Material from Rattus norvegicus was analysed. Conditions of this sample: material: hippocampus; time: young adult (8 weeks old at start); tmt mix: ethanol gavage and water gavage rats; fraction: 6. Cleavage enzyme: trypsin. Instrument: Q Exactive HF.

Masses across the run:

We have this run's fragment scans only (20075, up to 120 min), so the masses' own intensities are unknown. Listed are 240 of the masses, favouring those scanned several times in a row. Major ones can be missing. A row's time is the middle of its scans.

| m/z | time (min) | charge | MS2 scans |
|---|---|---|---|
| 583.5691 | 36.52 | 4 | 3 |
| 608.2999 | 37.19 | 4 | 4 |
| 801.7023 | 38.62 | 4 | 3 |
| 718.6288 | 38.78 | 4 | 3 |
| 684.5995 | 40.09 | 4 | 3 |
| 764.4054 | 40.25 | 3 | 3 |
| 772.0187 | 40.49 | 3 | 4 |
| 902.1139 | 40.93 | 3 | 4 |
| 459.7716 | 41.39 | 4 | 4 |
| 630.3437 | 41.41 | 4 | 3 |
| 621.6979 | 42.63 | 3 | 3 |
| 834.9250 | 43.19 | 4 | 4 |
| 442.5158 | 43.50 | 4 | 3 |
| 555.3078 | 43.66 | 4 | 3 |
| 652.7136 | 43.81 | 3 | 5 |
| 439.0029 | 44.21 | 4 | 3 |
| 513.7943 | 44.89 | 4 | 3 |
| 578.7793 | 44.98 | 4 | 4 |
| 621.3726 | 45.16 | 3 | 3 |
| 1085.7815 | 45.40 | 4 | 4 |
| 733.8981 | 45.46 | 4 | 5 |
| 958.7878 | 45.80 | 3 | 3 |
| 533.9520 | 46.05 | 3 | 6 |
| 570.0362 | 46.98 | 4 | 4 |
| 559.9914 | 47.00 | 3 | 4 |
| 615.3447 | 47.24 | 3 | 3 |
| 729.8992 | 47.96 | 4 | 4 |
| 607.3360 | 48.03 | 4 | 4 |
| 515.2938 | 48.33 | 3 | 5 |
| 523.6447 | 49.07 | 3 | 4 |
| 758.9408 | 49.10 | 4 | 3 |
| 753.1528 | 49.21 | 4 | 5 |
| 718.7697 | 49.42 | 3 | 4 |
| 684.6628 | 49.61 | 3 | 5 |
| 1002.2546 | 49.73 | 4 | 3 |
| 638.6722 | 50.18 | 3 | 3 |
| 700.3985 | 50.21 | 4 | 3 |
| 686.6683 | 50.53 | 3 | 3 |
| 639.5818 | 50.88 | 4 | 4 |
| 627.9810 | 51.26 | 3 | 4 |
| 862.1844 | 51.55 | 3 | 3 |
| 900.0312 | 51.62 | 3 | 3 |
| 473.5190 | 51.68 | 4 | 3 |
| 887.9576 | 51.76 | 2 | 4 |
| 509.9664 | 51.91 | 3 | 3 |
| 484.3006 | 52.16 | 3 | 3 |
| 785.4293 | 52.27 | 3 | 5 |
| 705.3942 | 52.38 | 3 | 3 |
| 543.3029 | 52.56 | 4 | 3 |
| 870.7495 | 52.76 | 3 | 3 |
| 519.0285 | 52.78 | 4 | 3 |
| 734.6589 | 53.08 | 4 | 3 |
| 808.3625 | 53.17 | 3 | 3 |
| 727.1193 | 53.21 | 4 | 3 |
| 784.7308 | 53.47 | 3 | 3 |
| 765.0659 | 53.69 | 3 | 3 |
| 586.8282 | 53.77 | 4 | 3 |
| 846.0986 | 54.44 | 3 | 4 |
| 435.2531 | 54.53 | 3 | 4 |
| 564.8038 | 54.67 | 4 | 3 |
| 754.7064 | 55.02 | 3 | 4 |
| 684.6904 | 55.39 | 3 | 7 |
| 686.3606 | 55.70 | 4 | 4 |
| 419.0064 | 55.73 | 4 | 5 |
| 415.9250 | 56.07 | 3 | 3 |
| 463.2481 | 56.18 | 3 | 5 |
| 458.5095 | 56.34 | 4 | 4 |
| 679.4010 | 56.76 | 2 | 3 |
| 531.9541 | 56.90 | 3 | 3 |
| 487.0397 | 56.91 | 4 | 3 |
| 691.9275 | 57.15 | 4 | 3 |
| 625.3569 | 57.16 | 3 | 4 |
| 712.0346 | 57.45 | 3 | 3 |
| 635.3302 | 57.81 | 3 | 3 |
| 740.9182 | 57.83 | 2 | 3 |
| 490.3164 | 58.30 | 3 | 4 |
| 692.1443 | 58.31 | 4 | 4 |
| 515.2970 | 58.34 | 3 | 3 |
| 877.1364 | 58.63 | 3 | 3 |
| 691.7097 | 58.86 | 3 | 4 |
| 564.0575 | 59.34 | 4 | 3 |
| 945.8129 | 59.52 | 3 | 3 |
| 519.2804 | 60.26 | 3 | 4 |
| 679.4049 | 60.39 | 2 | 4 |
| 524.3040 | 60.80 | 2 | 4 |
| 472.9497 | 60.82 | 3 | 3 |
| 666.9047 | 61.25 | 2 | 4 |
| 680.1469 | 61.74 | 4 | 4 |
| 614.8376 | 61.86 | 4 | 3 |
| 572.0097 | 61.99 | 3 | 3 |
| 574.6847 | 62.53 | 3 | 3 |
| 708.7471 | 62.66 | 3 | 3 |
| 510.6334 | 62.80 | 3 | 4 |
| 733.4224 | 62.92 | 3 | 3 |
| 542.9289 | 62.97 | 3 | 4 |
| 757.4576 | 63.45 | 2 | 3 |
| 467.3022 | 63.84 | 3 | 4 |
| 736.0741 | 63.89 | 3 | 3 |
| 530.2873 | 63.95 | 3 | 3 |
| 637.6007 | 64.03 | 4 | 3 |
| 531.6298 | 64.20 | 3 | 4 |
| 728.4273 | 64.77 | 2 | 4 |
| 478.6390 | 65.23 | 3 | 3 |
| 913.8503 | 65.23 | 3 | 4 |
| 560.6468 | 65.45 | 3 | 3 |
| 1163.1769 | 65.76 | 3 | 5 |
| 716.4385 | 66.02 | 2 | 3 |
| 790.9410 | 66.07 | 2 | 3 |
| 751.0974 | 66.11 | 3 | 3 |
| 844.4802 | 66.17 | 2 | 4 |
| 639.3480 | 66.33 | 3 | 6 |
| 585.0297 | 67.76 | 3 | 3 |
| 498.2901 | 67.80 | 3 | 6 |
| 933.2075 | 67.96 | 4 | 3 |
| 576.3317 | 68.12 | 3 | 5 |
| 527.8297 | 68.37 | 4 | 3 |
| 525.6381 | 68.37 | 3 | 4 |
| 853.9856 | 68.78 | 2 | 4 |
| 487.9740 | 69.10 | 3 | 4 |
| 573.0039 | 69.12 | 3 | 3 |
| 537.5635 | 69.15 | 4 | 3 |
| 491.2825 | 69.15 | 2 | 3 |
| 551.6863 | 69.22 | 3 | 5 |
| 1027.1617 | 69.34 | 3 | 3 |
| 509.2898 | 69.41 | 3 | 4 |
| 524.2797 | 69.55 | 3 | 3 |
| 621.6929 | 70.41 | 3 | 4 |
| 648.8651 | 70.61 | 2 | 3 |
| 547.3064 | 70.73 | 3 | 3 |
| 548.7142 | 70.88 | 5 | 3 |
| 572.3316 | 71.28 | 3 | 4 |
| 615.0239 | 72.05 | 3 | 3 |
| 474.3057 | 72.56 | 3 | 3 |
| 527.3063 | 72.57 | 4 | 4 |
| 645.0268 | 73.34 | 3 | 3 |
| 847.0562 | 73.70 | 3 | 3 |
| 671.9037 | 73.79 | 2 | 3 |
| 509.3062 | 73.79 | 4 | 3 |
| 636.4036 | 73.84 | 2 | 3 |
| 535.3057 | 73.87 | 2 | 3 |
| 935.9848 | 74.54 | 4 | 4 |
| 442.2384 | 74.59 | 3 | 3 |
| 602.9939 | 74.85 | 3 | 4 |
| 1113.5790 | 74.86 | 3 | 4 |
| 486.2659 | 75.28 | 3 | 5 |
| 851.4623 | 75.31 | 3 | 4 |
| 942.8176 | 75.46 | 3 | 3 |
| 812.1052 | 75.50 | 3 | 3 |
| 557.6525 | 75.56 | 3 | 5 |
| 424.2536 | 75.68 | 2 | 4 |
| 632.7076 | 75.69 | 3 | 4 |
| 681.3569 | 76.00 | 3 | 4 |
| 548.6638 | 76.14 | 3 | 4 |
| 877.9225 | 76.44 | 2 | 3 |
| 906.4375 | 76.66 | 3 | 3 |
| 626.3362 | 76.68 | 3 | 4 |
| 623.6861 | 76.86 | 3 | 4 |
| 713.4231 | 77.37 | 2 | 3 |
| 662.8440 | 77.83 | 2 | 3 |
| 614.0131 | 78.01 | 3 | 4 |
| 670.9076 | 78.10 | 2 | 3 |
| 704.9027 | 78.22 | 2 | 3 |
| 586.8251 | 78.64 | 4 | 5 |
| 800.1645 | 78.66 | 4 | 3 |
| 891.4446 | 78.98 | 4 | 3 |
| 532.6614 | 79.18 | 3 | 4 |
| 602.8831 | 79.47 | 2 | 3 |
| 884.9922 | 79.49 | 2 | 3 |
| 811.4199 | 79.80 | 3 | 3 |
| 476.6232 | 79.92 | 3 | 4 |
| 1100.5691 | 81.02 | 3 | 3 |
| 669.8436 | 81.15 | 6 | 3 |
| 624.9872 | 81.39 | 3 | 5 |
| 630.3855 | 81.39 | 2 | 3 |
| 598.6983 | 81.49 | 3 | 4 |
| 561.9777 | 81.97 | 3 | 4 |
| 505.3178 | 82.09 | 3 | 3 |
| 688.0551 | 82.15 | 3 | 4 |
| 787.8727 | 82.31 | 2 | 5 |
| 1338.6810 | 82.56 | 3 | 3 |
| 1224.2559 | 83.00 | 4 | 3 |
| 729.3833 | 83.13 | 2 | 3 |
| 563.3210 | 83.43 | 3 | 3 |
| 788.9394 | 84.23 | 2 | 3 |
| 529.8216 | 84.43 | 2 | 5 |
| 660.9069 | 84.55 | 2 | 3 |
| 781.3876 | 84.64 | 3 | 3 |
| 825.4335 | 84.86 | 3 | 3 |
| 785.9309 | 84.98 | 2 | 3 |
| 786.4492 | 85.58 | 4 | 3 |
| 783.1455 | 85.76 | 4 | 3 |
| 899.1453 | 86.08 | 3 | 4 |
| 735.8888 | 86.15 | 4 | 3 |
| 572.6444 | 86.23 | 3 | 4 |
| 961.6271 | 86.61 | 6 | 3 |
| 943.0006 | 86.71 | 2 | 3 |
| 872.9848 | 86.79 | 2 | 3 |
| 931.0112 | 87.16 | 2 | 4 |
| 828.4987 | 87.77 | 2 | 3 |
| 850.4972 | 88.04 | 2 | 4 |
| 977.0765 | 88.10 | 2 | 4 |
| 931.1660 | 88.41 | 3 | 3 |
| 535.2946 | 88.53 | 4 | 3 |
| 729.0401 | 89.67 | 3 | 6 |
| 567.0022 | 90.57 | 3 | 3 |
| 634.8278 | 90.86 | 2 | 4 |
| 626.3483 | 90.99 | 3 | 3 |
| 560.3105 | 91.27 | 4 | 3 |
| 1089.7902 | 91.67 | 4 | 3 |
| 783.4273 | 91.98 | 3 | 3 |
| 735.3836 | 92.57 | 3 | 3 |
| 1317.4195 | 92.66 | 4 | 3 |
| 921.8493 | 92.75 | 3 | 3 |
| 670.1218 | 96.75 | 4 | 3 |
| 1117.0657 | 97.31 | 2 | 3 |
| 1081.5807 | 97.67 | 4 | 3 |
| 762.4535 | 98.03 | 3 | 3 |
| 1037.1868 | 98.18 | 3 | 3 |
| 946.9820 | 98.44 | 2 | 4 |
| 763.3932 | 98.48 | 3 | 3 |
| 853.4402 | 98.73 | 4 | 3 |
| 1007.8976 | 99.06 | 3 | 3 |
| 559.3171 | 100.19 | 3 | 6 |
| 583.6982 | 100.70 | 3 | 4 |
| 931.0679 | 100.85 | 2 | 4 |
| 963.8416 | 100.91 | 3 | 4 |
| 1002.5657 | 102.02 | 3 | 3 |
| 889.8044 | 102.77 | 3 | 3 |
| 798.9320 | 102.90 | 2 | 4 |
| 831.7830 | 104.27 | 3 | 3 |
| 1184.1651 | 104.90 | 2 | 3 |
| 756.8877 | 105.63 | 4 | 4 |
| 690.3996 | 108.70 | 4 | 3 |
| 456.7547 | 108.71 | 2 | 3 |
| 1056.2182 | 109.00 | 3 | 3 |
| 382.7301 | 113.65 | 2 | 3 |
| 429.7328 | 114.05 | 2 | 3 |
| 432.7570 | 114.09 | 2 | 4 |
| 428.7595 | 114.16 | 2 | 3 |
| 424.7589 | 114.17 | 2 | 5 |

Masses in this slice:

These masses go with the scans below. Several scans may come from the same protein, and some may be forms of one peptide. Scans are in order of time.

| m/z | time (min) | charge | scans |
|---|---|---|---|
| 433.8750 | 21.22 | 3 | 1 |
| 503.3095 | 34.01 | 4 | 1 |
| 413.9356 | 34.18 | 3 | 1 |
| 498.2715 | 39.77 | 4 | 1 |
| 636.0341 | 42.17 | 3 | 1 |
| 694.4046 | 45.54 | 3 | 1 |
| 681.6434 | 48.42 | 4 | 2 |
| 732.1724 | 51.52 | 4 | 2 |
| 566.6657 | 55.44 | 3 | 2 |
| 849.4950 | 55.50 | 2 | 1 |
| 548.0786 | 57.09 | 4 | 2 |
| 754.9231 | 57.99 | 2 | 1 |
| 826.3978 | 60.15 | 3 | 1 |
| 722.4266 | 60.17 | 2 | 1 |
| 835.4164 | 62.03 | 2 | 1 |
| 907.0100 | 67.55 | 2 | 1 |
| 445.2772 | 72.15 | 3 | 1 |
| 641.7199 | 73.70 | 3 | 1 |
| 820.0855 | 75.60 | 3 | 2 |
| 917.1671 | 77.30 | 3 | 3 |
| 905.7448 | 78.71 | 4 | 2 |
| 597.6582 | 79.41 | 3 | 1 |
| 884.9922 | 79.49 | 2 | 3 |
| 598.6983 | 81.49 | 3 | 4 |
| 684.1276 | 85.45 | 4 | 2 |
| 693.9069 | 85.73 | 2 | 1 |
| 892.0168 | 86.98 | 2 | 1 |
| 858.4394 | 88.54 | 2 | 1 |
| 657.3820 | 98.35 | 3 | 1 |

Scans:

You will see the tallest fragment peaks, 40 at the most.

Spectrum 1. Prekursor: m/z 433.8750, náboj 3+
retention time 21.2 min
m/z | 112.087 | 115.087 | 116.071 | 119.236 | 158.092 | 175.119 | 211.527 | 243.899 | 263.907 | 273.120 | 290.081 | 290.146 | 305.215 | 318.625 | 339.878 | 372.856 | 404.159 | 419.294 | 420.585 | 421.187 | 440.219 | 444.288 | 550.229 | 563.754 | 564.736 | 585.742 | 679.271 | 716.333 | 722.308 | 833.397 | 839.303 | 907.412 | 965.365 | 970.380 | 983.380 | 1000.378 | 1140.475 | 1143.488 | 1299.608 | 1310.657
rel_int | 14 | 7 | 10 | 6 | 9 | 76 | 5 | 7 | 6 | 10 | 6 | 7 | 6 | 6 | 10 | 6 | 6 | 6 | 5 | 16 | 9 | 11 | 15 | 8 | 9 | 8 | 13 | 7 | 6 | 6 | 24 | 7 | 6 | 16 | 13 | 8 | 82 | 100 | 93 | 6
Match: [TMTpro]-RC[Carbamidomethyl]EEMDR
Posterior probability: 99%
Competing matches: none found
Protein: V-type proton ATPase 116 kDa subunit a 1 (Atp6v0a1, P25286)
Fragment ions: 112.09 [immonium R-NH3], 158.09 [y1-NH3], 175.12 [y1], 273.12 [y2-NH3], 290.15 [y2], 305.22 [cleaved tag], 404.16 [y3-NH3], 421.19 [y3], 440.22 [b4++], 550.23 [y4], 679.27 [y5], 839.30 [y6], 1299.61 [prec]

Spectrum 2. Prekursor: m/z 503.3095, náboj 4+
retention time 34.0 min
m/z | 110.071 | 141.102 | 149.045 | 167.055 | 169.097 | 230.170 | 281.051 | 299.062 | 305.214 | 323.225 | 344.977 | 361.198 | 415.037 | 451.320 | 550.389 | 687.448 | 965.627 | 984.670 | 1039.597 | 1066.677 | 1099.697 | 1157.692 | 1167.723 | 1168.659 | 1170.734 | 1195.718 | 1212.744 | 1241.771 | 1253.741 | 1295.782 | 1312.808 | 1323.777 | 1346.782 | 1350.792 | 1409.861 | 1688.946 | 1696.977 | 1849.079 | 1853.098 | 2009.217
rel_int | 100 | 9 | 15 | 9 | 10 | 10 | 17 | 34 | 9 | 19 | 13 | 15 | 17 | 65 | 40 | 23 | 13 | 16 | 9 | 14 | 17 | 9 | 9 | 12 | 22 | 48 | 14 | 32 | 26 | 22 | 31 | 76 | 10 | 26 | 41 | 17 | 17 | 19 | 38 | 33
Match: [TMTpro]-K[TMTpro]VETEQHVK[TMTpro]
Posterior probability: 99%
Competing matches: none found
Protein: Arf-GAP with Rho-GAP domain, ANK repeat and PH domain-containing protein 1 (Arap1, A0A8I6AQA1)
Fragment ions: 110.07 [immonium H], 305.21 [cleaved tag], 451.32 [y1], 550.39 [y2], 687.45 [y3], 965.63 [b3], 1066.68 [b4], 1167.72 [a5], 1195.72 [b5], 1295.78 [a6], 1323.78 [b6]

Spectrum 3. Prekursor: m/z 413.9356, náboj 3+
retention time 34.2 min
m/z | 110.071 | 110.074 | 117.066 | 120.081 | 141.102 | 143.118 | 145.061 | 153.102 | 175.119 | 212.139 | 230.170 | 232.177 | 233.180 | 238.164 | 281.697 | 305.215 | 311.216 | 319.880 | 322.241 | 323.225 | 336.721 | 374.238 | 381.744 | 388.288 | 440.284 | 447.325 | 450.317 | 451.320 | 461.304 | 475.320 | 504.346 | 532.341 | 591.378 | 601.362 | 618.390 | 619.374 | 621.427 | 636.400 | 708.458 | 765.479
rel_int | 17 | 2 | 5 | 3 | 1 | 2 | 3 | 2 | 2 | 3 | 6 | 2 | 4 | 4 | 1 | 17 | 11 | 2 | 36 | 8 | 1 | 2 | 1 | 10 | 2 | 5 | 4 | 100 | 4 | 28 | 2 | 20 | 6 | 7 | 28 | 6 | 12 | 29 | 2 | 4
Match: [TMTpro]-AVGSAVK[TMTpro]
Posterior probability: 90%
Competing matches: none found
Protein: RCG46176 (rCG_46176, A6IDF4)
Fragment ions: 117.07 [int. GS-CO], 145.06 [int. GS], 305.22 [cleaved tag], 311.22 [y3++], 374.24 [y5-H2O++], 447.33 [a2], 451.32 [y1], 475.32 [b2], 504.35 [a3], 532.34 [b3], 591.38 [a4], 601.36 [b4-H2O], 619.37 [b4], 621.43 [y3], 708.46 [y4], 765.48 [y5]

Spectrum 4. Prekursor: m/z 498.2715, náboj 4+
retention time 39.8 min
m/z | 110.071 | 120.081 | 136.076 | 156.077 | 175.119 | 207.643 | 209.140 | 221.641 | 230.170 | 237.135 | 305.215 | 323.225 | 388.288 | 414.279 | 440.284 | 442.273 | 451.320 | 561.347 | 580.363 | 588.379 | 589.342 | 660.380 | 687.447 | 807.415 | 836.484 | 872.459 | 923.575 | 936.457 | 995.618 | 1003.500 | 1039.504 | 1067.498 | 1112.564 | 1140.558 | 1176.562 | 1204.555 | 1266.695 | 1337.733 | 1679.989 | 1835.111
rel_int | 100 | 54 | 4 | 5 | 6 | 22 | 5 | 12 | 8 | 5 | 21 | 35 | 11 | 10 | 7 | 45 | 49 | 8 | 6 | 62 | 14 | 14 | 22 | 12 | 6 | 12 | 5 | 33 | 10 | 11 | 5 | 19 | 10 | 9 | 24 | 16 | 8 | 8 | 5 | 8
Match: [TMTpro]-HFAM[Oxidation]EMHVVHK[TMTpro]
Posterior probability: 99%
Competing matches: none found
Protein: Carbonic anhydrase 4 (Ca4, P48284)
Fragment ions: 110.07 [immonium H], 120.08 [immonium F], 209.14 [int. HV-CO], 221.64 [b1++], 237.14 [int. HV], 305.22 [cleaved tag], 414.28 [a1], 442.27 [b1], 451.32 [y1], 561.35 [a2], 588.38 [y2], 589.34 [b2], 660.38 [b3], 687.45 [y3], 807.42 [b4], 872.46 [b5-CH4SO], 923.58 [y5], 936.46 [b5], 1003.50 [b6-CH4SO], 1039.50 [a6], 1067.50 [b6], 1140.56 [b7-CH4SO], 1176.56 [a7], 1204.56 [b7], 1266.70 [y8-CH4SO], 1337.73 [y9-CH4SO]

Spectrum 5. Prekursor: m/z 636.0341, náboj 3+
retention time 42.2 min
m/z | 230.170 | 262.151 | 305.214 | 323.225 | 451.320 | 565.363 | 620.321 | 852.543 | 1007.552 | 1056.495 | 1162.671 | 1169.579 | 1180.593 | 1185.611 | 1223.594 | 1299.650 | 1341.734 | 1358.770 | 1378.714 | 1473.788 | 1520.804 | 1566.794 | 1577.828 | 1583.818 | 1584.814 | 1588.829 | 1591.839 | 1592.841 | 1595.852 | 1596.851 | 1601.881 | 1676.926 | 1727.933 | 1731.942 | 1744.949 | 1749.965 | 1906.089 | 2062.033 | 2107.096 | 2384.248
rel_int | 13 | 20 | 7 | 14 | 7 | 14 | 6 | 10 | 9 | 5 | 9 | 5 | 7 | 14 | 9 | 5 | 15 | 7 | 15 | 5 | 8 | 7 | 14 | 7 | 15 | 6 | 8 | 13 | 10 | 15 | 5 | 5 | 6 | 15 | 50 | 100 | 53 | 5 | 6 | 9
Match: [TMTpro]-K[TMTpro]DC[Carbamidomethyl]TLDNK[TMTpro]
Posterior probability: 90%
Competing matches: none found
Protein: Protein-tyrosine kinase 2-beta (Ptk2b, P70600)
Fragment ions: 305.21 [cleaved tag], 451.32 [y1], 565.36 [y2], 852.54 [b2], 1169.58 [y7], 1341.73 [b6], 1906.09 [prec]

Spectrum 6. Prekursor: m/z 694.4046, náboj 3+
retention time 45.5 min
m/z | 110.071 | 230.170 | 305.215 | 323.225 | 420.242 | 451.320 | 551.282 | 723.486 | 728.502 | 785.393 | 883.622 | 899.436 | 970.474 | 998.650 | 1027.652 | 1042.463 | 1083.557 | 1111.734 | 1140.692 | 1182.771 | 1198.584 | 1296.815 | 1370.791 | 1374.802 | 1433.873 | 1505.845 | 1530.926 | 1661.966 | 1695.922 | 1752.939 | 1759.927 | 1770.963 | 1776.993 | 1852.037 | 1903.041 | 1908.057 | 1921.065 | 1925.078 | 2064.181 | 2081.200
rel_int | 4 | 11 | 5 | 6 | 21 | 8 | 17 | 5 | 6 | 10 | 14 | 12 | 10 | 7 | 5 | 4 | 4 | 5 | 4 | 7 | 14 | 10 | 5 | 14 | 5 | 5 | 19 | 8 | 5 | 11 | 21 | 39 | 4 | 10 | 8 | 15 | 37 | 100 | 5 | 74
Match: [TMTpro]-DMPHNALDK[TMTpro]K[TMTpro]
Posterior probability: 99%
Competing matches: none found
Protein: Protein-tyrosine kinase 2-beta (Ptk2b, P70600)
Fragment ions: 110.07 [immonium H], 305.22 [cleaved tag], 420.24 [b1], 451.32 [y1], 551.28 [b2], 785.39 [b4], 883.62 [y2], 899.44 [b5], 970.47 [b6], 998.65 [y3], 1083.56 [b7], 1111.73 [y4], 1182.77 [y5], 1198.58 [b8], 1296.82 [y6], 1433.87 [y7], 1530.93 [y8], 1661.97 [y9], 2081.20 [prec]

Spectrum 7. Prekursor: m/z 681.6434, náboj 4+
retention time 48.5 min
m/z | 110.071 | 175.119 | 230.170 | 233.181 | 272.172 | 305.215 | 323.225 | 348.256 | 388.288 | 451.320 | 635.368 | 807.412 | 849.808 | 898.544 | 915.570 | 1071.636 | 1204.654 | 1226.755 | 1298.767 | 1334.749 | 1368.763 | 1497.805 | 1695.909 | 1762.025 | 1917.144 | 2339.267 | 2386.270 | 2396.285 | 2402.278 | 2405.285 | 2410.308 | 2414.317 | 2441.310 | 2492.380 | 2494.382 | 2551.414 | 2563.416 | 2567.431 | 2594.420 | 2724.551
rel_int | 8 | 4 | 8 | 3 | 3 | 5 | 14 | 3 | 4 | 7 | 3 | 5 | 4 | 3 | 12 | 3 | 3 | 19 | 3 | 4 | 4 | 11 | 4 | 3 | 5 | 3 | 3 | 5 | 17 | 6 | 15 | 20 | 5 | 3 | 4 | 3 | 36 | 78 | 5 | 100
Match: [TMTpro]-ASTAGDK[TMTpro]EEPTLPNK[TMTpro]PR
Posterior probability: 99%
Competing matches: none found
Protein: Sodium/potassium/calcium exchanger 2 (Slc24a2, O54701)
Fragment ions: 175.12 [y1], 272.17 [y2], 305.22 [cleaved tag], 348.26 [a1], 635.37 [b4], 807.41 [b6], 898.54 [y5-NH3], 915.57 [y5], 1226.76 [y8], 1368.76 [b8], 1497.81 [b9], 1695.91 [b11], 1917.14 [y11]

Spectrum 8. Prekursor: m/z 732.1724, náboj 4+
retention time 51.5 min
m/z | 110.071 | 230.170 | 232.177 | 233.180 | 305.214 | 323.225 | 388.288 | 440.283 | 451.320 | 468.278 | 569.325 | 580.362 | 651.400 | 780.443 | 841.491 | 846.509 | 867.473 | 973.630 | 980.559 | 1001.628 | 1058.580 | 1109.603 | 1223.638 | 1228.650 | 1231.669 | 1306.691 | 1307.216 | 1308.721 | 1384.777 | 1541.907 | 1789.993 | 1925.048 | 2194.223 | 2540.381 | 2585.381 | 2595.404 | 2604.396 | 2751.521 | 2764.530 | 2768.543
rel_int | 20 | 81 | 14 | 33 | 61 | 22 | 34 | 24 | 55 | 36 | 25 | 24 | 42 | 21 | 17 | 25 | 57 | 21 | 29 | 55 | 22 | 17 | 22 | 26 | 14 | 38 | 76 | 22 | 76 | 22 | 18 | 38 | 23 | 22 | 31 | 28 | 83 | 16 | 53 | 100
Match: [TMTpro]-YTK[TMTpro]PNGDK[TMTpro]ELSEAEK[TMTpro]
Posterior probability: 99%
Competing matches: none found
Protein: Protein O-GlcNAcase (Oga, Q8VIJ5)
Fragment ions: 305.21 [cleaved tag], 440.28 [a1], 451.32 [y1], 468.28 [b1], 569.33 [b2], 580.36 [y2], 651.40 [y3], 780.44 [y4], 867.47 [y5], 973.63 [a3], 980.56 [y6], 1001.63 [b3], 1109.60 [y7], 1384.78 [b7], 1541.91 [y8], 1925.05 [y12]

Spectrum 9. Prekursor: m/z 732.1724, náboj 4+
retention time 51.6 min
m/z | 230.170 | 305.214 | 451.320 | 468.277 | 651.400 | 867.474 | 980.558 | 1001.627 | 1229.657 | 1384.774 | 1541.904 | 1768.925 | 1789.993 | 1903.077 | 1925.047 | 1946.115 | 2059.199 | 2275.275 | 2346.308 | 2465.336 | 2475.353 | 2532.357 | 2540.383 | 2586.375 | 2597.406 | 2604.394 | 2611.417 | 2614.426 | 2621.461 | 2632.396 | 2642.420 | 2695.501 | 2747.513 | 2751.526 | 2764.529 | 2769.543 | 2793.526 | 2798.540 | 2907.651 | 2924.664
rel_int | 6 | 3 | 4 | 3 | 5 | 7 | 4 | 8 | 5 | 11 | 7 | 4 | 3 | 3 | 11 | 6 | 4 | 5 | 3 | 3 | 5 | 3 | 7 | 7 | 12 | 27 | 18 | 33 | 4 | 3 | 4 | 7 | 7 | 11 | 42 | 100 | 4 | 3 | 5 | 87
Same precursor as scan 8 and at about the same time. Shared peaks include scan 8's b3, b7, y1, y3, y5, y6, y8 and y12.
Match: [TMTpro]-YTK[TMTpro]PNGDK[TMTpro]ELSEAEK[TMTpro]
Posterior probability: 99%
Competing matches: none found
Protein: Protein O-GlcNAcase (Oga, Q8VIJ5)
Fragment ions: 305.21 [cleaved tag], 451.32 [y1], 468.28 [b1], 651.40 [y3], 867.47 [y5], 980.56 [y6], 1001.63 [b3], 1229.66 [b14-NH3++], 1384.77 [b7], 1541.90 [y8], 1925.05 [y12], 1946.12 [b9], 2059.20 [b10], 2275.28 [b12], 2346.31 [b13], 2475.35 [b14]

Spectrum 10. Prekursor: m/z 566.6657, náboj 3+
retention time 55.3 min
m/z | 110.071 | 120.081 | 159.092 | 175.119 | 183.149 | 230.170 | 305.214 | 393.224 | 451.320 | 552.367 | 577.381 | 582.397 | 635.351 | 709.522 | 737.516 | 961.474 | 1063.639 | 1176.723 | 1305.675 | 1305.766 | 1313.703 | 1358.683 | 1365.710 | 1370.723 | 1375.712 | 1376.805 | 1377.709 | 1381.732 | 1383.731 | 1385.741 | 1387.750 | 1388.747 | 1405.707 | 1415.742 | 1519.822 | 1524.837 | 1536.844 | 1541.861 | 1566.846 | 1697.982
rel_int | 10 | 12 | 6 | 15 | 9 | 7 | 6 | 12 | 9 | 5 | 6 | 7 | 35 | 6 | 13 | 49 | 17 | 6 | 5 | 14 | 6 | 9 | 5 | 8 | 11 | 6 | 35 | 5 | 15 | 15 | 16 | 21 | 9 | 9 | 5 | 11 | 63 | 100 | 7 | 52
Match: [TMTpro]-K[TMTpro]PNDLEAFR
Posterior probability: 99%
Competing matches: none found
Protein: Leucine-rich repeat LGI family, member 3 (Lgi3, D3ZN61)
Fragment ions: 120.08 [immonium F], 175.12 [y1], 305.21 [cleaved tag], 393.22 [y3], 635.35 [y5], 709.52 [a1], 737.52 [b1], 961.47 [y8], 1063.64 [b4], 1176.72 [b5], 1305.77 [b6], 1376.81 [b7], 1697.98 [prec]

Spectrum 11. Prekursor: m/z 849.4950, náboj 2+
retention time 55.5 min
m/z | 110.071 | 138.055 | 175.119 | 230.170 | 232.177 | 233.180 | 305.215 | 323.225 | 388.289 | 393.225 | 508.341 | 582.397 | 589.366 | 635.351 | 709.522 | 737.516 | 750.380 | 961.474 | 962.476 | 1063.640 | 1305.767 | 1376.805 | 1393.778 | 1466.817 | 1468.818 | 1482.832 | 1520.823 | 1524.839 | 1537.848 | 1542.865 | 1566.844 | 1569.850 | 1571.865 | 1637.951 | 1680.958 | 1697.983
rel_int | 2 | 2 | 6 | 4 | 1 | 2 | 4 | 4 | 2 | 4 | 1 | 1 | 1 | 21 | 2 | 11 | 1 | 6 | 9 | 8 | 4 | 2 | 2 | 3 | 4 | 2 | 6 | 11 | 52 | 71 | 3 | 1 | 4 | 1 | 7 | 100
The same neutral mass as scan 10, in a different charge state and at about the same time. The peaks in common include that scan's b1, b4, b6, b7, y1, y3, y5 and y8.
Match: [TMTpro]-K[TMTpro]PNDLEAFR
Posterior probability: 99%
Competing matches: none found
Protein: Leucine-rich repeat LGI family, member 3 (Lgi3, D3ZN61)
Fragment ions: 175.12 [y1], 305.22 [cleaved tag], 393.23 [y3], 635.35 [y5], 709.52 [a1], 737.52 [b1], 750.38 [y6], 961.47 [y8], 1063.64 [b4], 1305.77 [b6], 1376.81 [b7], 1697.98 [prec]

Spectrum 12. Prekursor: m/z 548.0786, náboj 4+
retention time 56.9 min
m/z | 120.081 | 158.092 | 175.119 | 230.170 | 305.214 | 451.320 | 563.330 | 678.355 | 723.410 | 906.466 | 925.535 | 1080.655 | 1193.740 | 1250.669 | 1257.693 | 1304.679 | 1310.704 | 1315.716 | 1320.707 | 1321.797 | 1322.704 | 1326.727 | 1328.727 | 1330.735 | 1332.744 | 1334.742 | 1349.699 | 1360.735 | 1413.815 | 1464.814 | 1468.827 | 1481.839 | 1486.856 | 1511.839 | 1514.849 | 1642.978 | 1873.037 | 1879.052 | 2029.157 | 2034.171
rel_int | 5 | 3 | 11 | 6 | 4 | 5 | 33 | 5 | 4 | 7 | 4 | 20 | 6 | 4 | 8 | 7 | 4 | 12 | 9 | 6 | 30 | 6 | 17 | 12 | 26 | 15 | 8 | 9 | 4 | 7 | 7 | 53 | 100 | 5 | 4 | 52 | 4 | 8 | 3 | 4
Match: no reliable match

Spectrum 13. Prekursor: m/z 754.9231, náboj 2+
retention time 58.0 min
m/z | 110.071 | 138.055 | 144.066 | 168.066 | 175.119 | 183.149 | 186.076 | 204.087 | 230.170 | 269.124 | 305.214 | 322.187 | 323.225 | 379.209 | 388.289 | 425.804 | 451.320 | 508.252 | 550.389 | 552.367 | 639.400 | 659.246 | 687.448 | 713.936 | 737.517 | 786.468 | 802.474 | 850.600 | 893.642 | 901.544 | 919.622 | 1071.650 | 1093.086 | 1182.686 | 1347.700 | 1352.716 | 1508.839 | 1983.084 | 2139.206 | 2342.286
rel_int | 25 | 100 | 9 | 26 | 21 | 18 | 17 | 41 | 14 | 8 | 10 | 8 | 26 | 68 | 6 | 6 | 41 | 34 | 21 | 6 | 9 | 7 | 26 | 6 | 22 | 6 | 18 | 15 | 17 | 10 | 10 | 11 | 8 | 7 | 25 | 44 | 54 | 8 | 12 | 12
Match: [TMTpro]-K[TMTpro]IC[Trioxidation]EGFR
Posterior probability: 90%
Competing matches: none found
Protein: V-type proton ATPase 116 kDa subunit a 1 (Atp6v0a1, P25286)
Fragment ions: 175.12 [y1], 305.21 [cleaved tag], 322.19 [y2], 379.21 [y3], 508.25 [y4], 659.25 [y5], 737.52 [b1], 850.60 [b2], 1508.84 [prec]

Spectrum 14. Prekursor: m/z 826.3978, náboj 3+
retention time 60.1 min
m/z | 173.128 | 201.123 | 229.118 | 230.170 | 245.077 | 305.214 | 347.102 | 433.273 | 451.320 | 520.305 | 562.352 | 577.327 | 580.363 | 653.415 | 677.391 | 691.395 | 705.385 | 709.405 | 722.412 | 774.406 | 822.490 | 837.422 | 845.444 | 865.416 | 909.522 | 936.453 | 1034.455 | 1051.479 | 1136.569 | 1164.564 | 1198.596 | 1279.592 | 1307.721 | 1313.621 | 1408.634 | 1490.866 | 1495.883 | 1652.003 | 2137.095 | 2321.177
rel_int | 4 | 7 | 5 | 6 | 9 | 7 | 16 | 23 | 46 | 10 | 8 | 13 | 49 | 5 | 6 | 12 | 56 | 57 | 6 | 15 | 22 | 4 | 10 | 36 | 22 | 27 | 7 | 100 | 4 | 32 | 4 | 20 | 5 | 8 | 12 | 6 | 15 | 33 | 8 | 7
Match: [TMTpro]-QSGQC[Carbamidomethyl]ADIDEC[Carbamidomethyl]SLEEK[TMTpro]
Posterior probability: 99%
Competing matches: none found
Protein: Protein disulfide isomerase Creld2 (Creld2, Q4G063)
Fragment ions: 173.13 [int. SL-CO], 201.12 [int. SL], 229.12 [int. DI], 245.08 [int. DE], 305.21 [cleaved tag], 347.10 [int. C[Carbamidomethyl]AD], 433.27 [b1], 451.32 [y1], 520.31 [b2], 562.35 [y2-H2O], 577.33 [b3], 580.36 [y2], 677.39 [a4], 691.40 [y3-H2O], 705.39 [b4], 709.41 [y3], 822.49 [y4], 837.42 [a5], 865.42 [b5], 909.52 [y5], 936.45 [b6], 1034.46 [b7-NH3], 1051.48 [b7], 1136.57 [a8], 1164.56 [b8], 1198.60 [y7], 1279.59 [b9], 1313.62 [y8], 1408.63 [b10]

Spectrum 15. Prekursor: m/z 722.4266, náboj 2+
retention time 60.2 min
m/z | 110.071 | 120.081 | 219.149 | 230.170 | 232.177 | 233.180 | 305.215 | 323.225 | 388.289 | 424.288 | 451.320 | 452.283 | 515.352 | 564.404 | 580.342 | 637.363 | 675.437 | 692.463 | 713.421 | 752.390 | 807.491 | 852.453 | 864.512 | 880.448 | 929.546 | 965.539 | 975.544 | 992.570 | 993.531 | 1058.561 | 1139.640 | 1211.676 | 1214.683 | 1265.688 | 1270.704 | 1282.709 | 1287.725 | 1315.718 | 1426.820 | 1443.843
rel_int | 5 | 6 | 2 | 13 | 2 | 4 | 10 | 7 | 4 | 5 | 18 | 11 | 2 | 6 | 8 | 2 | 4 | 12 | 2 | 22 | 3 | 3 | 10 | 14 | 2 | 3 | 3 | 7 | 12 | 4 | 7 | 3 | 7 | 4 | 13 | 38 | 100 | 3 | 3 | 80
Match: [TMTpro]-FQGDQLK[TMTpro]
Posterior probability: 99%
Competing matches: none found
Protein: V-type proton ATPase 116 kDa subunit a 1 (Atp6v0a1, P25286)
Fragment ions: 120.08 [immonium F], 305.22 [cleaved tag], 424.29 [a1], 451.32 [y1], 452.28 [b1], 564.40 [y2], 580.34 [b2], 637.36 [b3], 675.44 [y3-NH3], 692.46 [y3], 713.42 [prec-H2O++], 752.39 [b4], 807.49 [y4], 852.45 [a5], 864.51 [y5], 880.45 [b5], 965.54 [a6], 975.54 [y6-NH3], 992.57 [y6], 993.53 [b6], 1443.84 [prec]

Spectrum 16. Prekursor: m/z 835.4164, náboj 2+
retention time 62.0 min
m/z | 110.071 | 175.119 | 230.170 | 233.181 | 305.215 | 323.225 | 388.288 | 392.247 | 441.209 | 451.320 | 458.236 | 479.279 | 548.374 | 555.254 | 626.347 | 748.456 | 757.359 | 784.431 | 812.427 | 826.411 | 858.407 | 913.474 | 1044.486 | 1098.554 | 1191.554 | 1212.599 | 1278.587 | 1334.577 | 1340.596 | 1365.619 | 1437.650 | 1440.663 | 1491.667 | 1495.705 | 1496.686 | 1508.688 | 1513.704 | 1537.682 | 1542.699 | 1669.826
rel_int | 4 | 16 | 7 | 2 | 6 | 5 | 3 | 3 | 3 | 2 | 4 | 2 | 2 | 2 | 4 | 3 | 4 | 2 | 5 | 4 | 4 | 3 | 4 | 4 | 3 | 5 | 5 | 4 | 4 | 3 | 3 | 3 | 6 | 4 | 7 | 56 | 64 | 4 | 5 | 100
Match: [TMTpro]-SSFWTGQNPADR
Posterior probability: 99%
Competing matches: none found
Protein: ATP-binding cassette, subfamily A (ABC1), member 8a (Abca8a, D3ZCF8)
Fragment ions: 175.12 [y1], 305.22 [cleaved tag], 392.25 [b1], 441.21 [y4-NH3], 458.24 [y4], 479.28 [b2], 555.25 [y5-NH3], 626.35 [b3], 757.36 [y7], 784.43 [a4], 812.43 [b4], 826.41 [prec-H2O++], 858.41 [y8], 913.47 [b5], 1044.49 [y9], 1098.55 [b7], 1191.55 [y10], 1212.60 [b8], 1278.59 [y11], 1495.71 [b11], 1669.83 [prec]

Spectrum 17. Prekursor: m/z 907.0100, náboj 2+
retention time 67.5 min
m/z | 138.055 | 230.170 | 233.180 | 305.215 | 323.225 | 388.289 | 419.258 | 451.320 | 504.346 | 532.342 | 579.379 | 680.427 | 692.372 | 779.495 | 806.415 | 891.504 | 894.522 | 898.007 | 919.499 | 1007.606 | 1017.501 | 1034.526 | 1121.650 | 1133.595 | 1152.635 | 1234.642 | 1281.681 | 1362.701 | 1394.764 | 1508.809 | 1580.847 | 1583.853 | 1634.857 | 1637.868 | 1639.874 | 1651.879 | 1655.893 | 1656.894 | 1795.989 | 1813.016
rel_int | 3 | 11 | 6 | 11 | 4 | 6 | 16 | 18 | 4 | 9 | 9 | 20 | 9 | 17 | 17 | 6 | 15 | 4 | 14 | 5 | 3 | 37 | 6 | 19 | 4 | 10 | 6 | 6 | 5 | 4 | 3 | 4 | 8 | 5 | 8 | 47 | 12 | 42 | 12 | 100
Match: [TMTpro]-NLC[Carbamidomethyl]NIDVTQK[TMTpro]
Posterior probability: 99%
Competing matches: none found
Protein: V-type proton ATPase 116 kDa subunit a 1 (Atp6v0a1, P25286)
Fragment ions: 305.22 [cleaved tag], 419.26 [b1], 451.32 [y1], 504.35 [a2], 532.34 [b2], 579.38 [y2], 680.43 [y3], 692.37 [b3], 779.50 [y4], 806.42 [b4], 891.50 [a5], 894.52 [y5], 898.01 [prec-H2O++], 919.50 [b5], 1007.61 [y6], 1017.50 [b6-NH3], 1034.53 [b6], 1121.65 [y7], 1133.60 [b7], 1234.64 [b8], 1281.68 [y8], 1362.70 [b9], 1394.76 [y9], 1813.02 [prec]

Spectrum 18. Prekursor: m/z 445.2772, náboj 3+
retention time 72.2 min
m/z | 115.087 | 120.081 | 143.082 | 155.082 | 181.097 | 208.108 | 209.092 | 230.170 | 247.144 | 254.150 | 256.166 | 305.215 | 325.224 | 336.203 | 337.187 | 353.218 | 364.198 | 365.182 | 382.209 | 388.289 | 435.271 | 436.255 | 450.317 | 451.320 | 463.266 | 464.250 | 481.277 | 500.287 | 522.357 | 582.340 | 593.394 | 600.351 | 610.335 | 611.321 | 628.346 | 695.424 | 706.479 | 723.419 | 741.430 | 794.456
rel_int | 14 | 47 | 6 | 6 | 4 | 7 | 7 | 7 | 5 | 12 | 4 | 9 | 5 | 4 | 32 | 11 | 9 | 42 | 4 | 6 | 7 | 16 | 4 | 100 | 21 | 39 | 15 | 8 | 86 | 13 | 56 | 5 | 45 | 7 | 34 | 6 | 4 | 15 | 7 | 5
Match: QPGVVFIAAK[TMTpro]
Posterior probability: 99%
Competing matches: none found
Protein: Cathepsin D (Ctsd, P24268)
Fragment ions: 115.09 [int. AA-CO], 120.08 [immonium F], 143.08 [int. AA], 155.08 [int. PG], 208.11 [b2-H2O], 209.09 [b2-NH3], 247.14 [int. VF], 254.15 [int. PGV], 256.17 [int. GVV], 305.22 [cleaved tag], 353.22 [int. PGVV], 364.20 [b4-H2O], 365.18 [b4-NH3], 382.21 [b4], 451.32 [y1], 463.27 [b5-H2O], 464.25 [b5-NH3], 481.28 [b5], 500.29 [int. PGVVF], 522.36 [y2], 593.39 [y3], 600.35 [a6], 610.34 [b6-H2O], 611.32 [b6-NH3], 628.35 [b6], 706.48 [y4], 723.42 [b7-H2O], 741.43 [b7], 794.46 [b8-H2O]

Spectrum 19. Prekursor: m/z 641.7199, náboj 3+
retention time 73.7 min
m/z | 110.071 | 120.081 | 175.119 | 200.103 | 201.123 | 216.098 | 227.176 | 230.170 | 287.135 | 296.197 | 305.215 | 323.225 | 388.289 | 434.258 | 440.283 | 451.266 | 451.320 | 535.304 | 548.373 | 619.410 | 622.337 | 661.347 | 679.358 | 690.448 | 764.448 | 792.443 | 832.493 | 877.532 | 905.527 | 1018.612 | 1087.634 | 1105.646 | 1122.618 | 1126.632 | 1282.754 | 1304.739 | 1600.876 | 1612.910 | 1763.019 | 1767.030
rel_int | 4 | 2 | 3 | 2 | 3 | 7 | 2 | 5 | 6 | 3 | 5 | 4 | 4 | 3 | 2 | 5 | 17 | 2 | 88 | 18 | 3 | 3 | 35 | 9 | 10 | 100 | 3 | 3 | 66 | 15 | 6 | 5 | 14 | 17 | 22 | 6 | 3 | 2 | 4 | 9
Match: [TMTpro]-ETSGIILSQAAPK[TMTpro]
Posterior probability: 99%
Competing matches: none found
Protein: 11-beta-hydroxysteroid dehydrogenase 1 (Hsd11b1, P16232)
Fragment ions: 200.10 [int. QA], 201.12 [int. LS], 216.10 [int. SQ], 227.18 [int. II], 287.14 [int. SQA], 305.22 [cleaved tag], 434.26 [b1], 451.32 [y1], 535.30 [b2], 548.37 [y2], 619.41 [y3], 622.34 [b3], 661.35 [b4-H2O], 679.36 [b4], 690.45 [y4], 764.45 [a5], 792.44 [b5], 877.53 [a6], 905.53 [b6], 1018.61 [b7], 1087.63 [b8-H2O], 1105.65 [b8], 1304.74 [b10]

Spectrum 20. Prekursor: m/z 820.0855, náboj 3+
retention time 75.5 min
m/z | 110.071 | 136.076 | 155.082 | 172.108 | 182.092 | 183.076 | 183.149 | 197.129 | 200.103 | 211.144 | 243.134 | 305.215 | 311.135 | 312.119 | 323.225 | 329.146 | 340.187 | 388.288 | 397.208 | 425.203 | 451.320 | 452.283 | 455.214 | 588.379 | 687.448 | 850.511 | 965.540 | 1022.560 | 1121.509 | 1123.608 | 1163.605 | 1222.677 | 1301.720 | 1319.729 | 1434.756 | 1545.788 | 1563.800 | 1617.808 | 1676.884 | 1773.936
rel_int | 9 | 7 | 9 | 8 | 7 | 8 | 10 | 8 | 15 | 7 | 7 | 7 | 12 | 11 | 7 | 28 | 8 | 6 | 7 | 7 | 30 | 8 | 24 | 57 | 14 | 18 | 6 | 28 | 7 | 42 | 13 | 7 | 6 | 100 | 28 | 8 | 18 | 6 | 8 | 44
Match: QAEIENPLEDPVTGDYVHK[TMTpro]
Posterior probability: 99%
Competing matches: none found
Protein: V-type proton ATPase 116 kDa subunit a 1 (Atp6v0a1, P25286)
Fragment ions: 110.07 [immonium H], 136.08 [immonium Y], 172.11 [a2], 182.09 [b2-H2O], 183.08 [b2-NH3], 183.15 [int. PL-CO], 197.13 [int. PV], 200.10 [b2], 211.14 [int. PL], 243.13 [int. EI], 305.22 [cleaved tag], 311.14 [b3-H2O], 312.12 [b3-NH3], 329.15 [b3], 340.19 [int. PLE], 425.20 [b4-NH3], 451.32 [y1], 455.21 [int. PLED], 588.38 [y2], 687.45 [y3], 850.51 [y4], 965.54 [y5], 1022.56 [y6], 1121.51 [b10-H2O], 1123.61 [y7], 1222.68 [y8], 1301.72 [y9-H2O], 1319.73 [y9], 1434.76 [y10], 1545.79 [y11-H2O], 1563.80 [y11], 1676.88 [y12], 1773.94 [y13]

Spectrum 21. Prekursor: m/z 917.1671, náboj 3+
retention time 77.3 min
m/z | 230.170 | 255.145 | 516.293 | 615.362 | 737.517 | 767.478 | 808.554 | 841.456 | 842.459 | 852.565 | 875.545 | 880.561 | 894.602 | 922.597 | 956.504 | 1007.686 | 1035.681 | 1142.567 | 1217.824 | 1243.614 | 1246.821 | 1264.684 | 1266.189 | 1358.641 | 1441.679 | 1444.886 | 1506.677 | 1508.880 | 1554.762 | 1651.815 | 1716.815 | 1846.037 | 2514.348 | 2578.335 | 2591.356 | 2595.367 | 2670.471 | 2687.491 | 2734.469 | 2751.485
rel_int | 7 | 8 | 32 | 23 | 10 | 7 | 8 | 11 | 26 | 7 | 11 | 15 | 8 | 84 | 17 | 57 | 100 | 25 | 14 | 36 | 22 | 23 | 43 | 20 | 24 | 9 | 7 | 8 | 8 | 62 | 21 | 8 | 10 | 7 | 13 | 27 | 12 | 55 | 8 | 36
Match: [TMTpro]-K[TMTpro]ANIPIM[Oxidation]DTGENPEVPFPR
Posterior probability: 90%
Competing matches: none found
Protein: V-type proton ATPase 116 kDa subunit a 1 (Atp6v0a1, P25286)
Fragment ions: 255.15 [y2-NH3], 516.29 [y4], 615.36 [y5], 737.52 [b1], 808.55 [b2], 841.46 [y7], 894.60 [a3], 922.60 [b3], 1007.69 [a4], 1035.68 [b4]

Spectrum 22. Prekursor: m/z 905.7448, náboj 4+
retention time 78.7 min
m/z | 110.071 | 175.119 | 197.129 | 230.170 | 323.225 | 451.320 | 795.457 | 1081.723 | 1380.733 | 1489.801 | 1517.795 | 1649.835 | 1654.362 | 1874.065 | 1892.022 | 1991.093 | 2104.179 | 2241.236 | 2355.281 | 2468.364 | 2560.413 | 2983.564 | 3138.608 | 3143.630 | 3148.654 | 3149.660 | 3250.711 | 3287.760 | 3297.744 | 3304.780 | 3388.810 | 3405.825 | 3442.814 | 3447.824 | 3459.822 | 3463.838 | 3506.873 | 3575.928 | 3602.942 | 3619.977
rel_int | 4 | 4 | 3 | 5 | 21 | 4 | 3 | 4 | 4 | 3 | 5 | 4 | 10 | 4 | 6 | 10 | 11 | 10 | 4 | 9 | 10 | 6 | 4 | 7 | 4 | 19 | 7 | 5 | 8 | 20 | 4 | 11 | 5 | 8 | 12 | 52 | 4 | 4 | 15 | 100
Match: unknown

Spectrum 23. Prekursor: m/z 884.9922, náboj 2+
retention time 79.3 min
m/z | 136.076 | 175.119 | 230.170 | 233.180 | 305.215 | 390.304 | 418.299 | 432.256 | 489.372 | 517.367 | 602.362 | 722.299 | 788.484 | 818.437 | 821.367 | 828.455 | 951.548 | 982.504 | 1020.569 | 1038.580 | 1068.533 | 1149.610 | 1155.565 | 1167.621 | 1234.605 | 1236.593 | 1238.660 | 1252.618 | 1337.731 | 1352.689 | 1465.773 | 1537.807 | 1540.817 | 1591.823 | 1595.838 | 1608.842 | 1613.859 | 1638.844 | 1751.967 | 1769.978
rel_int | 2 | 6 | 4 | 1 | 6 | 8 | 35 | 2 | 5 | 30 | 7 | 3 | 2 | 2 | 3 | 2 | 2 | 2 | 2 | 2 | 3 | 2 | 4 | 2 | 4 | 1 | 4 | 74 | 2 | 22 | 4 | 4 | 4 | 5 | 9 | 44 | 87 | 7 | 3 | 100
Match: [TMTpro]-LVPSSYSEAVASVR
Posterior probability: 99%
Competing matches: none found
Protein: Isoform XA of Plasma membrane calcium-transporting ATPase 4 (Atp2b4, Q64542-2)
Fragment ions: 136.08 [immonium Y], 175.12 [y1], 305.22 [cleaved tag], 390.30 [a1], 418.30 [b1], 432.26 [y4], 489.37 [a2], 517.37 [b2], 602.36 [y6], 788.48 [b5], 818.44 [y8], 951.55 [b6], 1020.57 [b7-H2O], 1038.58 [b7], 1068.53 [y10], 1149.61 [b8-H2O], 1155.57 [y11], 1167.62 [b8], 1234.61 [y12-H2O], 1238.66 [b9], 1252.62 [y12], 1337.73 [b10]

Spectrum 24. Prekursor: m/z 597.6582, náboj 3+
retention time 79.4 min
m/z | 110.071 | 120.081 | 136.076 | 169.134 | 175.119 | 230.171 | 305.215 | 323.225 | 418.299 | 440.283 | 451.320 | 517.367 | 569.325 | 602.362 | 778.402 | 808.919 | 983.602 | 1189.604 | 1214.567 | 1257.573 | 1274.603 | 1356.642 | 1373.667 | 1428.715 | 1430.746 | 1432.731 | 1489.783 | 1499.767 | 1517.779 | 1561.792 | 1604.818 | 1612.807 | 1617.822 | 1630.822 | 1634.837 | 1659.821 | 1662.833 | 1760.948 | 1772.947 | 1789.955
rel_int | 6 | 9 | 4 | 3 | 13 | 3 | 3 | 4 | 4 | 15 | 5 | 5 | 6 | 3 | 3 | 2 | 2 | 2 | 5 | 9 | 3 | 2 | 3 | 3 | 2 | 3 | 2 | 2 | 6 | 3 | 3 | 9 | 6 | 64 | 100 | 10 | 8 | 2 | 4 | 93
Match: [TMTpro]-LVPSSYSEAVASVR plus a sodium ion in place of a proton (+21.982 Da), site not determined
Posterior probability: 40%
Competing matches: none found
Protein: Isoform XA of Plasma membrane calcium-transporting ATPase 4 (Atp2b4, Q64542-2), if the peptide is right
Fragment ions: 136.08 [immonium Y], 175.12 [y1], 305.22 [cleaved tag], 418.30 [b1], 517.37 [b2], 602.36 [y6], 1189.60 [b8], 1257.57 [y12-NH3], 1274.60 [y12], 1356.64 [y13-NH3], 1373.67 [y13], 1430.75 [b11], 1489.78 [a12], 1499.77 [b12-H2O], 1517.78 [b12]

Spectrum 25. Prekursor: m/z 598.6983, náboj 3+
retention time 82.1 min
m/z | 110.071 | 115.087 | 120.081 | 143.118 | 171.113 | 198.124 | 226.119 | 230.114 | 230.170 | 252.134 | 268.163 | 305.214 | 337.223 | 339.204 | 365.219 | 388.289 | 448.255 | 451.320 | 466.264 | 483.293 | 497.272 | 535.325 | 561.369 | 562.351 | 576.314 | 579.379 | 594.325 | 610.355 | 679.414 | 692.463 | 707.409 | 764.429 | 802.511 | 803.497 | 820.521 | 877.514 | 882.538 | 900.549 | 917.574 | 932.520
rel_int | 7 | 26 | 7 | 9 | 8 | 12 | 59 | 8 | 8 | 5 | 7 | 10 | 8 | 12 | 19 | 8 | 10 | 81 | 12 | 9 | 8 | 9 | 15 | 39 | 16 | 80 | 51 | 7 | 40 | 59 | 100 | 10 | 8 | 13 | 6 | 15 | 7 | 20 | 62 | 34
Match: unknown

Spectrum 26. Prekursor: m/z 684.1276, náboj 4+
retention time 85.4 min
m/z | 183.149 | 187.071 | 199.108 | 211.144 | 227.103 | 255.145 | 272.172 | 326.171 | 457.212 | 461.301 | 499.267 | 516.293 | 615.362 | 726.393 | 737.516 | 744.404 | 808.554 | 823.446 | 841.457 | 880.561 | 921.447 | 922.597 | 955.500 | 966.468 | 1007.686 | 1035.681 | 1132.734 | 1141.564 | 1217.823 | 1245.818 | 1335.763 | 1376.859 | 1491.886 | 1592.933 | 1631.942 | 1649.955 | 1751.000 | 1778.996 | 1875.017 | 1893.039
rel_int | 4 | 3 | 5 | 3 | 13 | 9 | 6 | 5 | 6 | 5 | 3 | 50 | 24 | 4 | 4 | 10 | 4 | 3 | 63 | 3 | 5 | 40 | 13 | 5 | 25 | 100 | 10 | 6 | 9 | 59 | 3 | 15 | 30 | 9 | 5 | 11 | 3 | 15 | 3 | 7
Relative to scan 21, this peptide measures about 16.00 Da lighter. The peaks in common include scan 21's b1, b2, b3, b4, y4, y5 and y7.
Match: [TMTpro]-K[TMTpro]ANIPIMDTGENPEVPFPR
Posterior probability: 99%
Competing matches: none found
Protein: V-type proton ATPase 116 kDa subunit a 1 (Atp6v0a1, P25286)
Fragment ions: 183.15 [int. IP-CO], 187.07 [int. GE], 199.11 [int. PE-CO], 211.14 [int. IP], 227.10 [int. PE], 255.15 [y2-NH3], 272.17 [y2], 326.17 [int. PEV], 457.21 [int. PIMD], 499.27 [y4-NH3], 516.29 [y4], 615.36 [y5], 726.39 [y6-H2O], 737.52 [b1], 744.40 [y6], 808.55 [b2], 823.45 [y7-H2O], 841.46 [y7], 922.60 [b3], 955.50 [y8], 1007.69 [a4], 1035.68 [b4], 1132.73 [b5], 1141.56 [y10], 1217.82 [a6], 1245.82 [b6], 1376.86 [b7], 1491.89 [b8], 1592.93 [b9], 1631.94 [b10-H2O], 1649.96 [b10], 1751.00 [a11], 1779.00 [b11], 1875.02 [b12-H2O], 1893.04 [b12]

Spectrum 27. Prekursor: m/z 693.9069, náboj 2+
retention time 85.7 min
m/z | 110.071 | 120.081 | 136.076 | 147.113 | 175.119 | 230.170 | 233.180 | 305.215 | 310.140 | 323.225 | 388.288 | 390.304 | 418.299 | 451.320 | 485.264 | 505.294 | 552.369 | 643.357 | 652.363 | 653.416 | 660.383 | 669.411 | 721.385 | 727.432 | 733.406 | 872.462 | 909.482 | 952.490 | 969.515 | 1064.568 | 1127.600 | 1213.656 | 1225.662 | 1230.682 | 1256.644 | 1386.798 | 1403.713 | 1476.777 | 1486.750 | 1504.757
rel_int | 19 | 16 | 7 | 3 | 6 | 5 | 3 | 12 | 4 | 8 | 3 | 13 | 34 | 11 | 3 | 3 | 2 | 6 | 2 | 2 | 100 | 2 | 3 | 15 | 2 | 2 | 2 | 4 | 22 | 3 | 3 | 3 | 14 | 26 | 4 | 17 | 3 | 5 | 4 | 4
Match: [TMTpro]-LPPDPLFQR
Posterior probability: 99%
Competing matches: none found
Protein: Leucine-rich repeat and fibronectin type-III domain-containing protein 5 (Lrfn5, D4A1J9)
Fragment ions: 120.08 [immonium F], 175.12 [y1], 305.22 [cleaved tag], 310.14 [int. PPD], 390.30 [a1], 418.30 [b1], 485.26 [y8++], 643.36 [y5-NH3], 660.38 [y5], 727.43 [b4], 872.46 [y7], 952.49 [y8-NH3], 969.52 [y8], 1386.80 [prec]

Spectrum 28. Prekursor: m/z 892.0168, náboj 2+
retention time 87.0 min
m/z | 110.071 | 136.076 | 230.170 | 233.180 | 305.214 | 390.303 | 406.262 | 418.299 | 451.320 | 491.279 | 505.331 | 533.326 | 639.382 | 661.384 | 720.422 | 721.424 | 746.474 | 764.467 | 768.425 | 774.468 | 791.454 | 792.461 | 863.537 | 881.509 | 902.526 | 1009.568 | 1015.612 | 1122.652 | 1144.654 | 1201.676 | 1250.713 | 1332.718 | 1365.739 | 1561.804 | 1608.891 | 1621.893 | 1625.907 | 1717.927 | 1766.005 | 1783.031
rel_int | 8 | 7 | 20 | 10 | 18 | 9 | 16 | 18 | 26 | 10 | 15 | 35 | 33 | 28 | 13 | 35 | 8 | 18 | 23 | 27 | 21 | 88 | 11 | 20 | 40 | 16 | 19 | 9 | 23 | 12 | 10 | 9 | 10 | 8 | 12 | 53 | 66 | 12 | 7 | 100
Match: [TMTpro]-LDQLQLEGMK[TMTpro]
Posterior probability: 99%
Competing matches: none found
Protein: Calcium-independent phospholipase A2-gamma (Pnpla8, D3ZRC4)
Fragment ions: 305.21 [cleaved tag], 390.30 [a1], 418.30 [b1], 451.32 [y1], 505.33 [a2], 533.33 [b2], 639.38 [y3], 661.38 [b3], 746.47 [a4], 768.43 [y4], 774.47 [b4], 881.51 [y5], 902.53 [b5], 1009.57 [y6], 1015.61 [b6], 1122.65 [y7], 1144.65 [b7], 1201.68 [b8], 1250.71 [y8], 1332.72 [b9], 1365.74 [y9], 1783.03 [prec]

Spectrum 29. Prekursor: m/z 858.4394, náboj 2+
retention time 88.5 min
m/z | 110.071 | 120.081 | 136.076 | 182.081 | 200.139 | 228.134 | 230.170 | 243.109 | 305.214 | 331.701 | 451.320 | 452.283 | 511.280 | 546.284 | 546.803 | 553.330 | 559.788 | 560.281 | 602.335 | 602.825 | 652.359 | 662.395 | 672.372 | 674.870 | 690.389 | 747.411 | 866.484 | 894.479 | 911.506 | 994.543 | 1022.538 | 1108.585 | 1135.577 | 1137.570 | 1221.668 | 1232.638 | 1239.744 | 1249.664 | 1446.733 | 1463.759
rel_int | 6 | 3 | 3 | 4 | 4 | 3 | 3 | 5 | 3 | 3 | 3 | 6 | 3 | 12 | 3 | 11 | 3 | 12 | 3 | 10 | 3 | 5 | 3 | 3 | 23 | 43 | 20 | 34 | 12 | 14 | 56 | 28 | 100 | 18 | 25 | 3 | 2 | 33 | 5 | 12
Match: [TMTpro]-FTHGFQNIVDAY
Posterior probability: 99%
Competing matches: none found
Protein: V-type proton ATPase 116 kDa subunit a 1 (Atp6v0a1, P25286)
Fragment ions: 110.07 [immonium H], 120.08 [immonium F], 136.08 [immonium Y], 182.08 [y1], 200.14 [int. NI-CO], 228.13 [int. NI], 243.11 [int. QN], 305.21 [cleaved tag], 452.28 [b1], 553.33 [b2], 559.79 [b7-H2O++], 560.28 [b7-NH3++], 662.40 [a3], 672.37 [b3-H2O], 674.87 [b9++], 690.39 [b3], 747.41 [b4], 866.48 [a5], 894.48 [b5], 994.54 [a6], 1022.54 [b6], 1221.67 [a8], 1232.64 [b8-NH3], 1249.66 [b8], 1446.73 [b10-NH3], 1463.76 [b10]

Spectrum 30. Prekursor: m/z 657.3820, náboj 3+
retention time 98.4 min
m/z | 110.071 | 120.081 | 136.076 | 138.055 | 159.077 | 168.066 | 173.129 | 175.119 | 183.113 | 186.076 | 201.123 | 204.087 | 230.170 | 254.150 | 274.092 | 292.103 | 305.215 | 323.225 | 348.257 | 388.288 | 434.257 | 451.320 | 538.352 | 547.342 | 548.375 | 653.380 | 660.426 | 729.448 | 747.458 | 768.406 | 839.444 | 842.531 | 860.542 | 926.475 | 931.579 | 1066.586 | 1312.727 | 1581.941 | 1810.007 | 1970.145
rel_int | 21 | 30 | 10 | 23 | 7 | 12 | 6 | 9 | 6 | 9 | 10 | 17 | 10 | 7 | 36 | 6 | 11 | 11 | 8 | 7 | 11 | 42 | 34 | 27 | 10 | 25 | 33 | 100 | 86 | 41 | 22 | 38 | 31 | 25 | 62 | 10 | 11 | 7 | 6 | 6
Match: [TMTpro]-ELISLALSADDSK[TMTpro]
Posterior probability: 99%
Competing matches: none found
Protein: tRNA (32-2'-O)-methyltransferase regulator THADA (Thada, A0ABK0L617)
Fragment ions: 159.08 [int. SA], 173.13 [int. IS-CO], 183.11 [int. IS-H2O], 201.12 [int. IS], 305.22 [cleaved tag], 434.26 [b1], 451.32 [y1], 538.35 [y2], 547.34 [b2], 653.38 [y3], 660.43 [b3], 729.45 [b4-H2O], 747.46 [b4], 768.41 [y4], 839.44 [y5], 842.53 [b5-H2O], 860.54 [b5], 926.48 [y6], 931.58 [b6]

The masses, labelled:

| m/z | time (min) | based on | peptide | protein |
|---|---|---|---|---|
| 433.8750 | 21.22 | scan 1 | [TMTpro]-RC[Carbamidomethyl]EEMDR | Atp6v0a1 |
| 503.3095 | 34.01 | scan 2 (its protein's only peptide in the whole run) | [TMTpro]-K[TMTpro]VETEQHVK[TMTpro] | Arap1 (rests on one peptide) |
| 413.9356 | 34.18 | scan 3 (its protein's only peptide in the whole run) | [TMTpro]-AVGSAVK[TMTpro] | RCG46176 (A6IDF4) (rests on one peptide) |
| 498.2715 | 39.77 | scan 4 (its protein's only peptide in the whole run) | [TMTpro]-HFAM[Oxidation]EMHVVHK[TMTpro] | Ca4 (rests on one peptide) |
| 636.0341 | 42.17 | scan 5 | [TMTpro]-K[TMTpro]DC[Carbamidomethyl]TLDNK[TMTpro] | Ptk2b |
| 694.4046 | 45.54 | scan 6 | [TMTpro]-DMPHNALDK[TMTpro]K[TMTpro] | Ptk2b |
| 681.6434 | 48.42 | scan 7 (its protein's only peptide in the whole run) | [TMTpro]-ASTAGDK[TMTpro]EEPTLPNK[TMTpro]PR | Slc24a2 (rests on one peptide) |
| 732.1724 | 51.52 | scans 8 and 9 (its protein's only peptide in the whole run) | [TMTpro]-YTK[TMTpro]PNGDK[TMTpro]ELSEAEK[TMTpro] | Oga (rests on one peptide) |
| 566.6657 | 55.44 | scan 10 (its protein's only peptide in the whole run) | [TMTpro]-K[TMTpro]PNDLEAFR | Lgi3 (rests on one peptide) |
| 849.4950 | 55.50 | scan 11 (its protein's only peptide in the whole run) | [TMTpro]-K[TMTpro]PNDLEAFR | Lgi3 (rests on one peptide) |
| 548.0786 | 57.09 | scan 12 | unassigned | - |
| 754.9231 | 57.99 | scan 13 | [TMTpro]-K[TMTpro]IC[Trioxidation]EGFR | Atp6v0a1 |
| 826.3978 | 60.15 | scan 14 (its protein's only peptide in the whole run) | [TMTpro]-QSGQC[Carbamidomethyl]ADIDEC[Carbamidomethyl]SLEEK[TMTpro] | Creld2 (rests on one peptide) |
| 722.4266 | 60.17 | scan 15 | [TMTpro]-FQGDQLK[TMTpro] | Atp6v0a1 |
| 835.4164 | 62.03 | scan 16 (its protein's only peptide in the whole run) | [TMTpro]-SSFWTGQNPADR | Abca8a (rests on one peptide) |
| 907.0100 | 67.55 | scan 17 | [TMTpro]-NLC[Carbamidomethyl]NIDVTQK[TMTpro] | Atp6v0a1 |
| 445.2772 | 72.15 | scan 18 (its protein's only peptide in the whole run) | QPGVVFIAAK[TMTpro] | Ctsd (rests on one peptide) |
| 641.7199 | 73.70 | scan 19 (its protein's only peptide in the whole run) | [TMTpro]-ETSGIILSQAAPK[TMTpro] | Hsd11b1 (rests on one peptide) |
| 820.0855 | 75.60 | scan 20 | QAEIENPLEDPVTGDYVHK[TMTpro] | Atp6v0a1 |
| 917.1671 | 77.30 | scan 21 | [TMTpro]-K[TMTpro]ANIPIM[Oxidation]DTGENPEVPFPR | Atp6v0a1 |
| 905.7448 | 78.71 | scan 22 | unassigned | - |
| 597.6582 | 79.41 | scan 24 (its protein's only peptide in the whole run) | [TMTpro]-LVPSSYSEAVASVR with a sodium ion in place of a proton (+21.982 Da) (unlocalised) (only a guess) | Atp2b4, if the peptide is right (rests on one peptide) |
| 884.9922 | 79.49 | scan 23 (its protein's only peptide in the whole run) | [TMTpro]-LVPSSYSEAVASVR | Atp2b4 (rests on one peptide) |
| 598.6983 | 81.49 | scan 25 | unassigned | - |
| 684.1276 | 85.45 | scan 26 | [TMTpro]-K[TMTpro]ANIPIMDTGENPEVPFPR | Atp6v0a1 |
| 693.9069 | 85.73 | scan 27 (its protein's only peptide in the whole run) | [TMTpro]-LPPDPLFQR | Lrfn5 (rests on one peptide) |
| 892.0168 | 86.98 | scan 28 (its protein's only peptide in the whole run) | [TMTpro]-LDQLQLEGMK[TMTpro] | Pnpla8 (rests on one peptide) |
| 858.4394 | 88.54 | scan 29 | [TMTpro]-FTHGFQNIVDAY | Atp6v0a1 |
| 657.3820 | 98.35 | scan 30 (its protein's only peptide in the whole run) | [TMTpro]-ELISLALSADDSK[TMTpro] | Thada (rests on one peptide) |

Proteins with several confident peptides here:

- Scans 1, 13, 15, 17, 20, 21, 26 and 29: 7 peptides of V-type proton ATPase 116 kDa subunit a 1 (Atp6v0a1, P25286). These scans cover residues 57-63, 74-92, 199-217, 224-230, 235-241, 308-317 and 370-381 of its 838 residues.
- Scans 5 and 6: 2 peptides of Protein-tyrosine kinase 2-beta (Ptk2b, P70600). These scans cover residues 189-198 and 461-468 of its 1009 residues.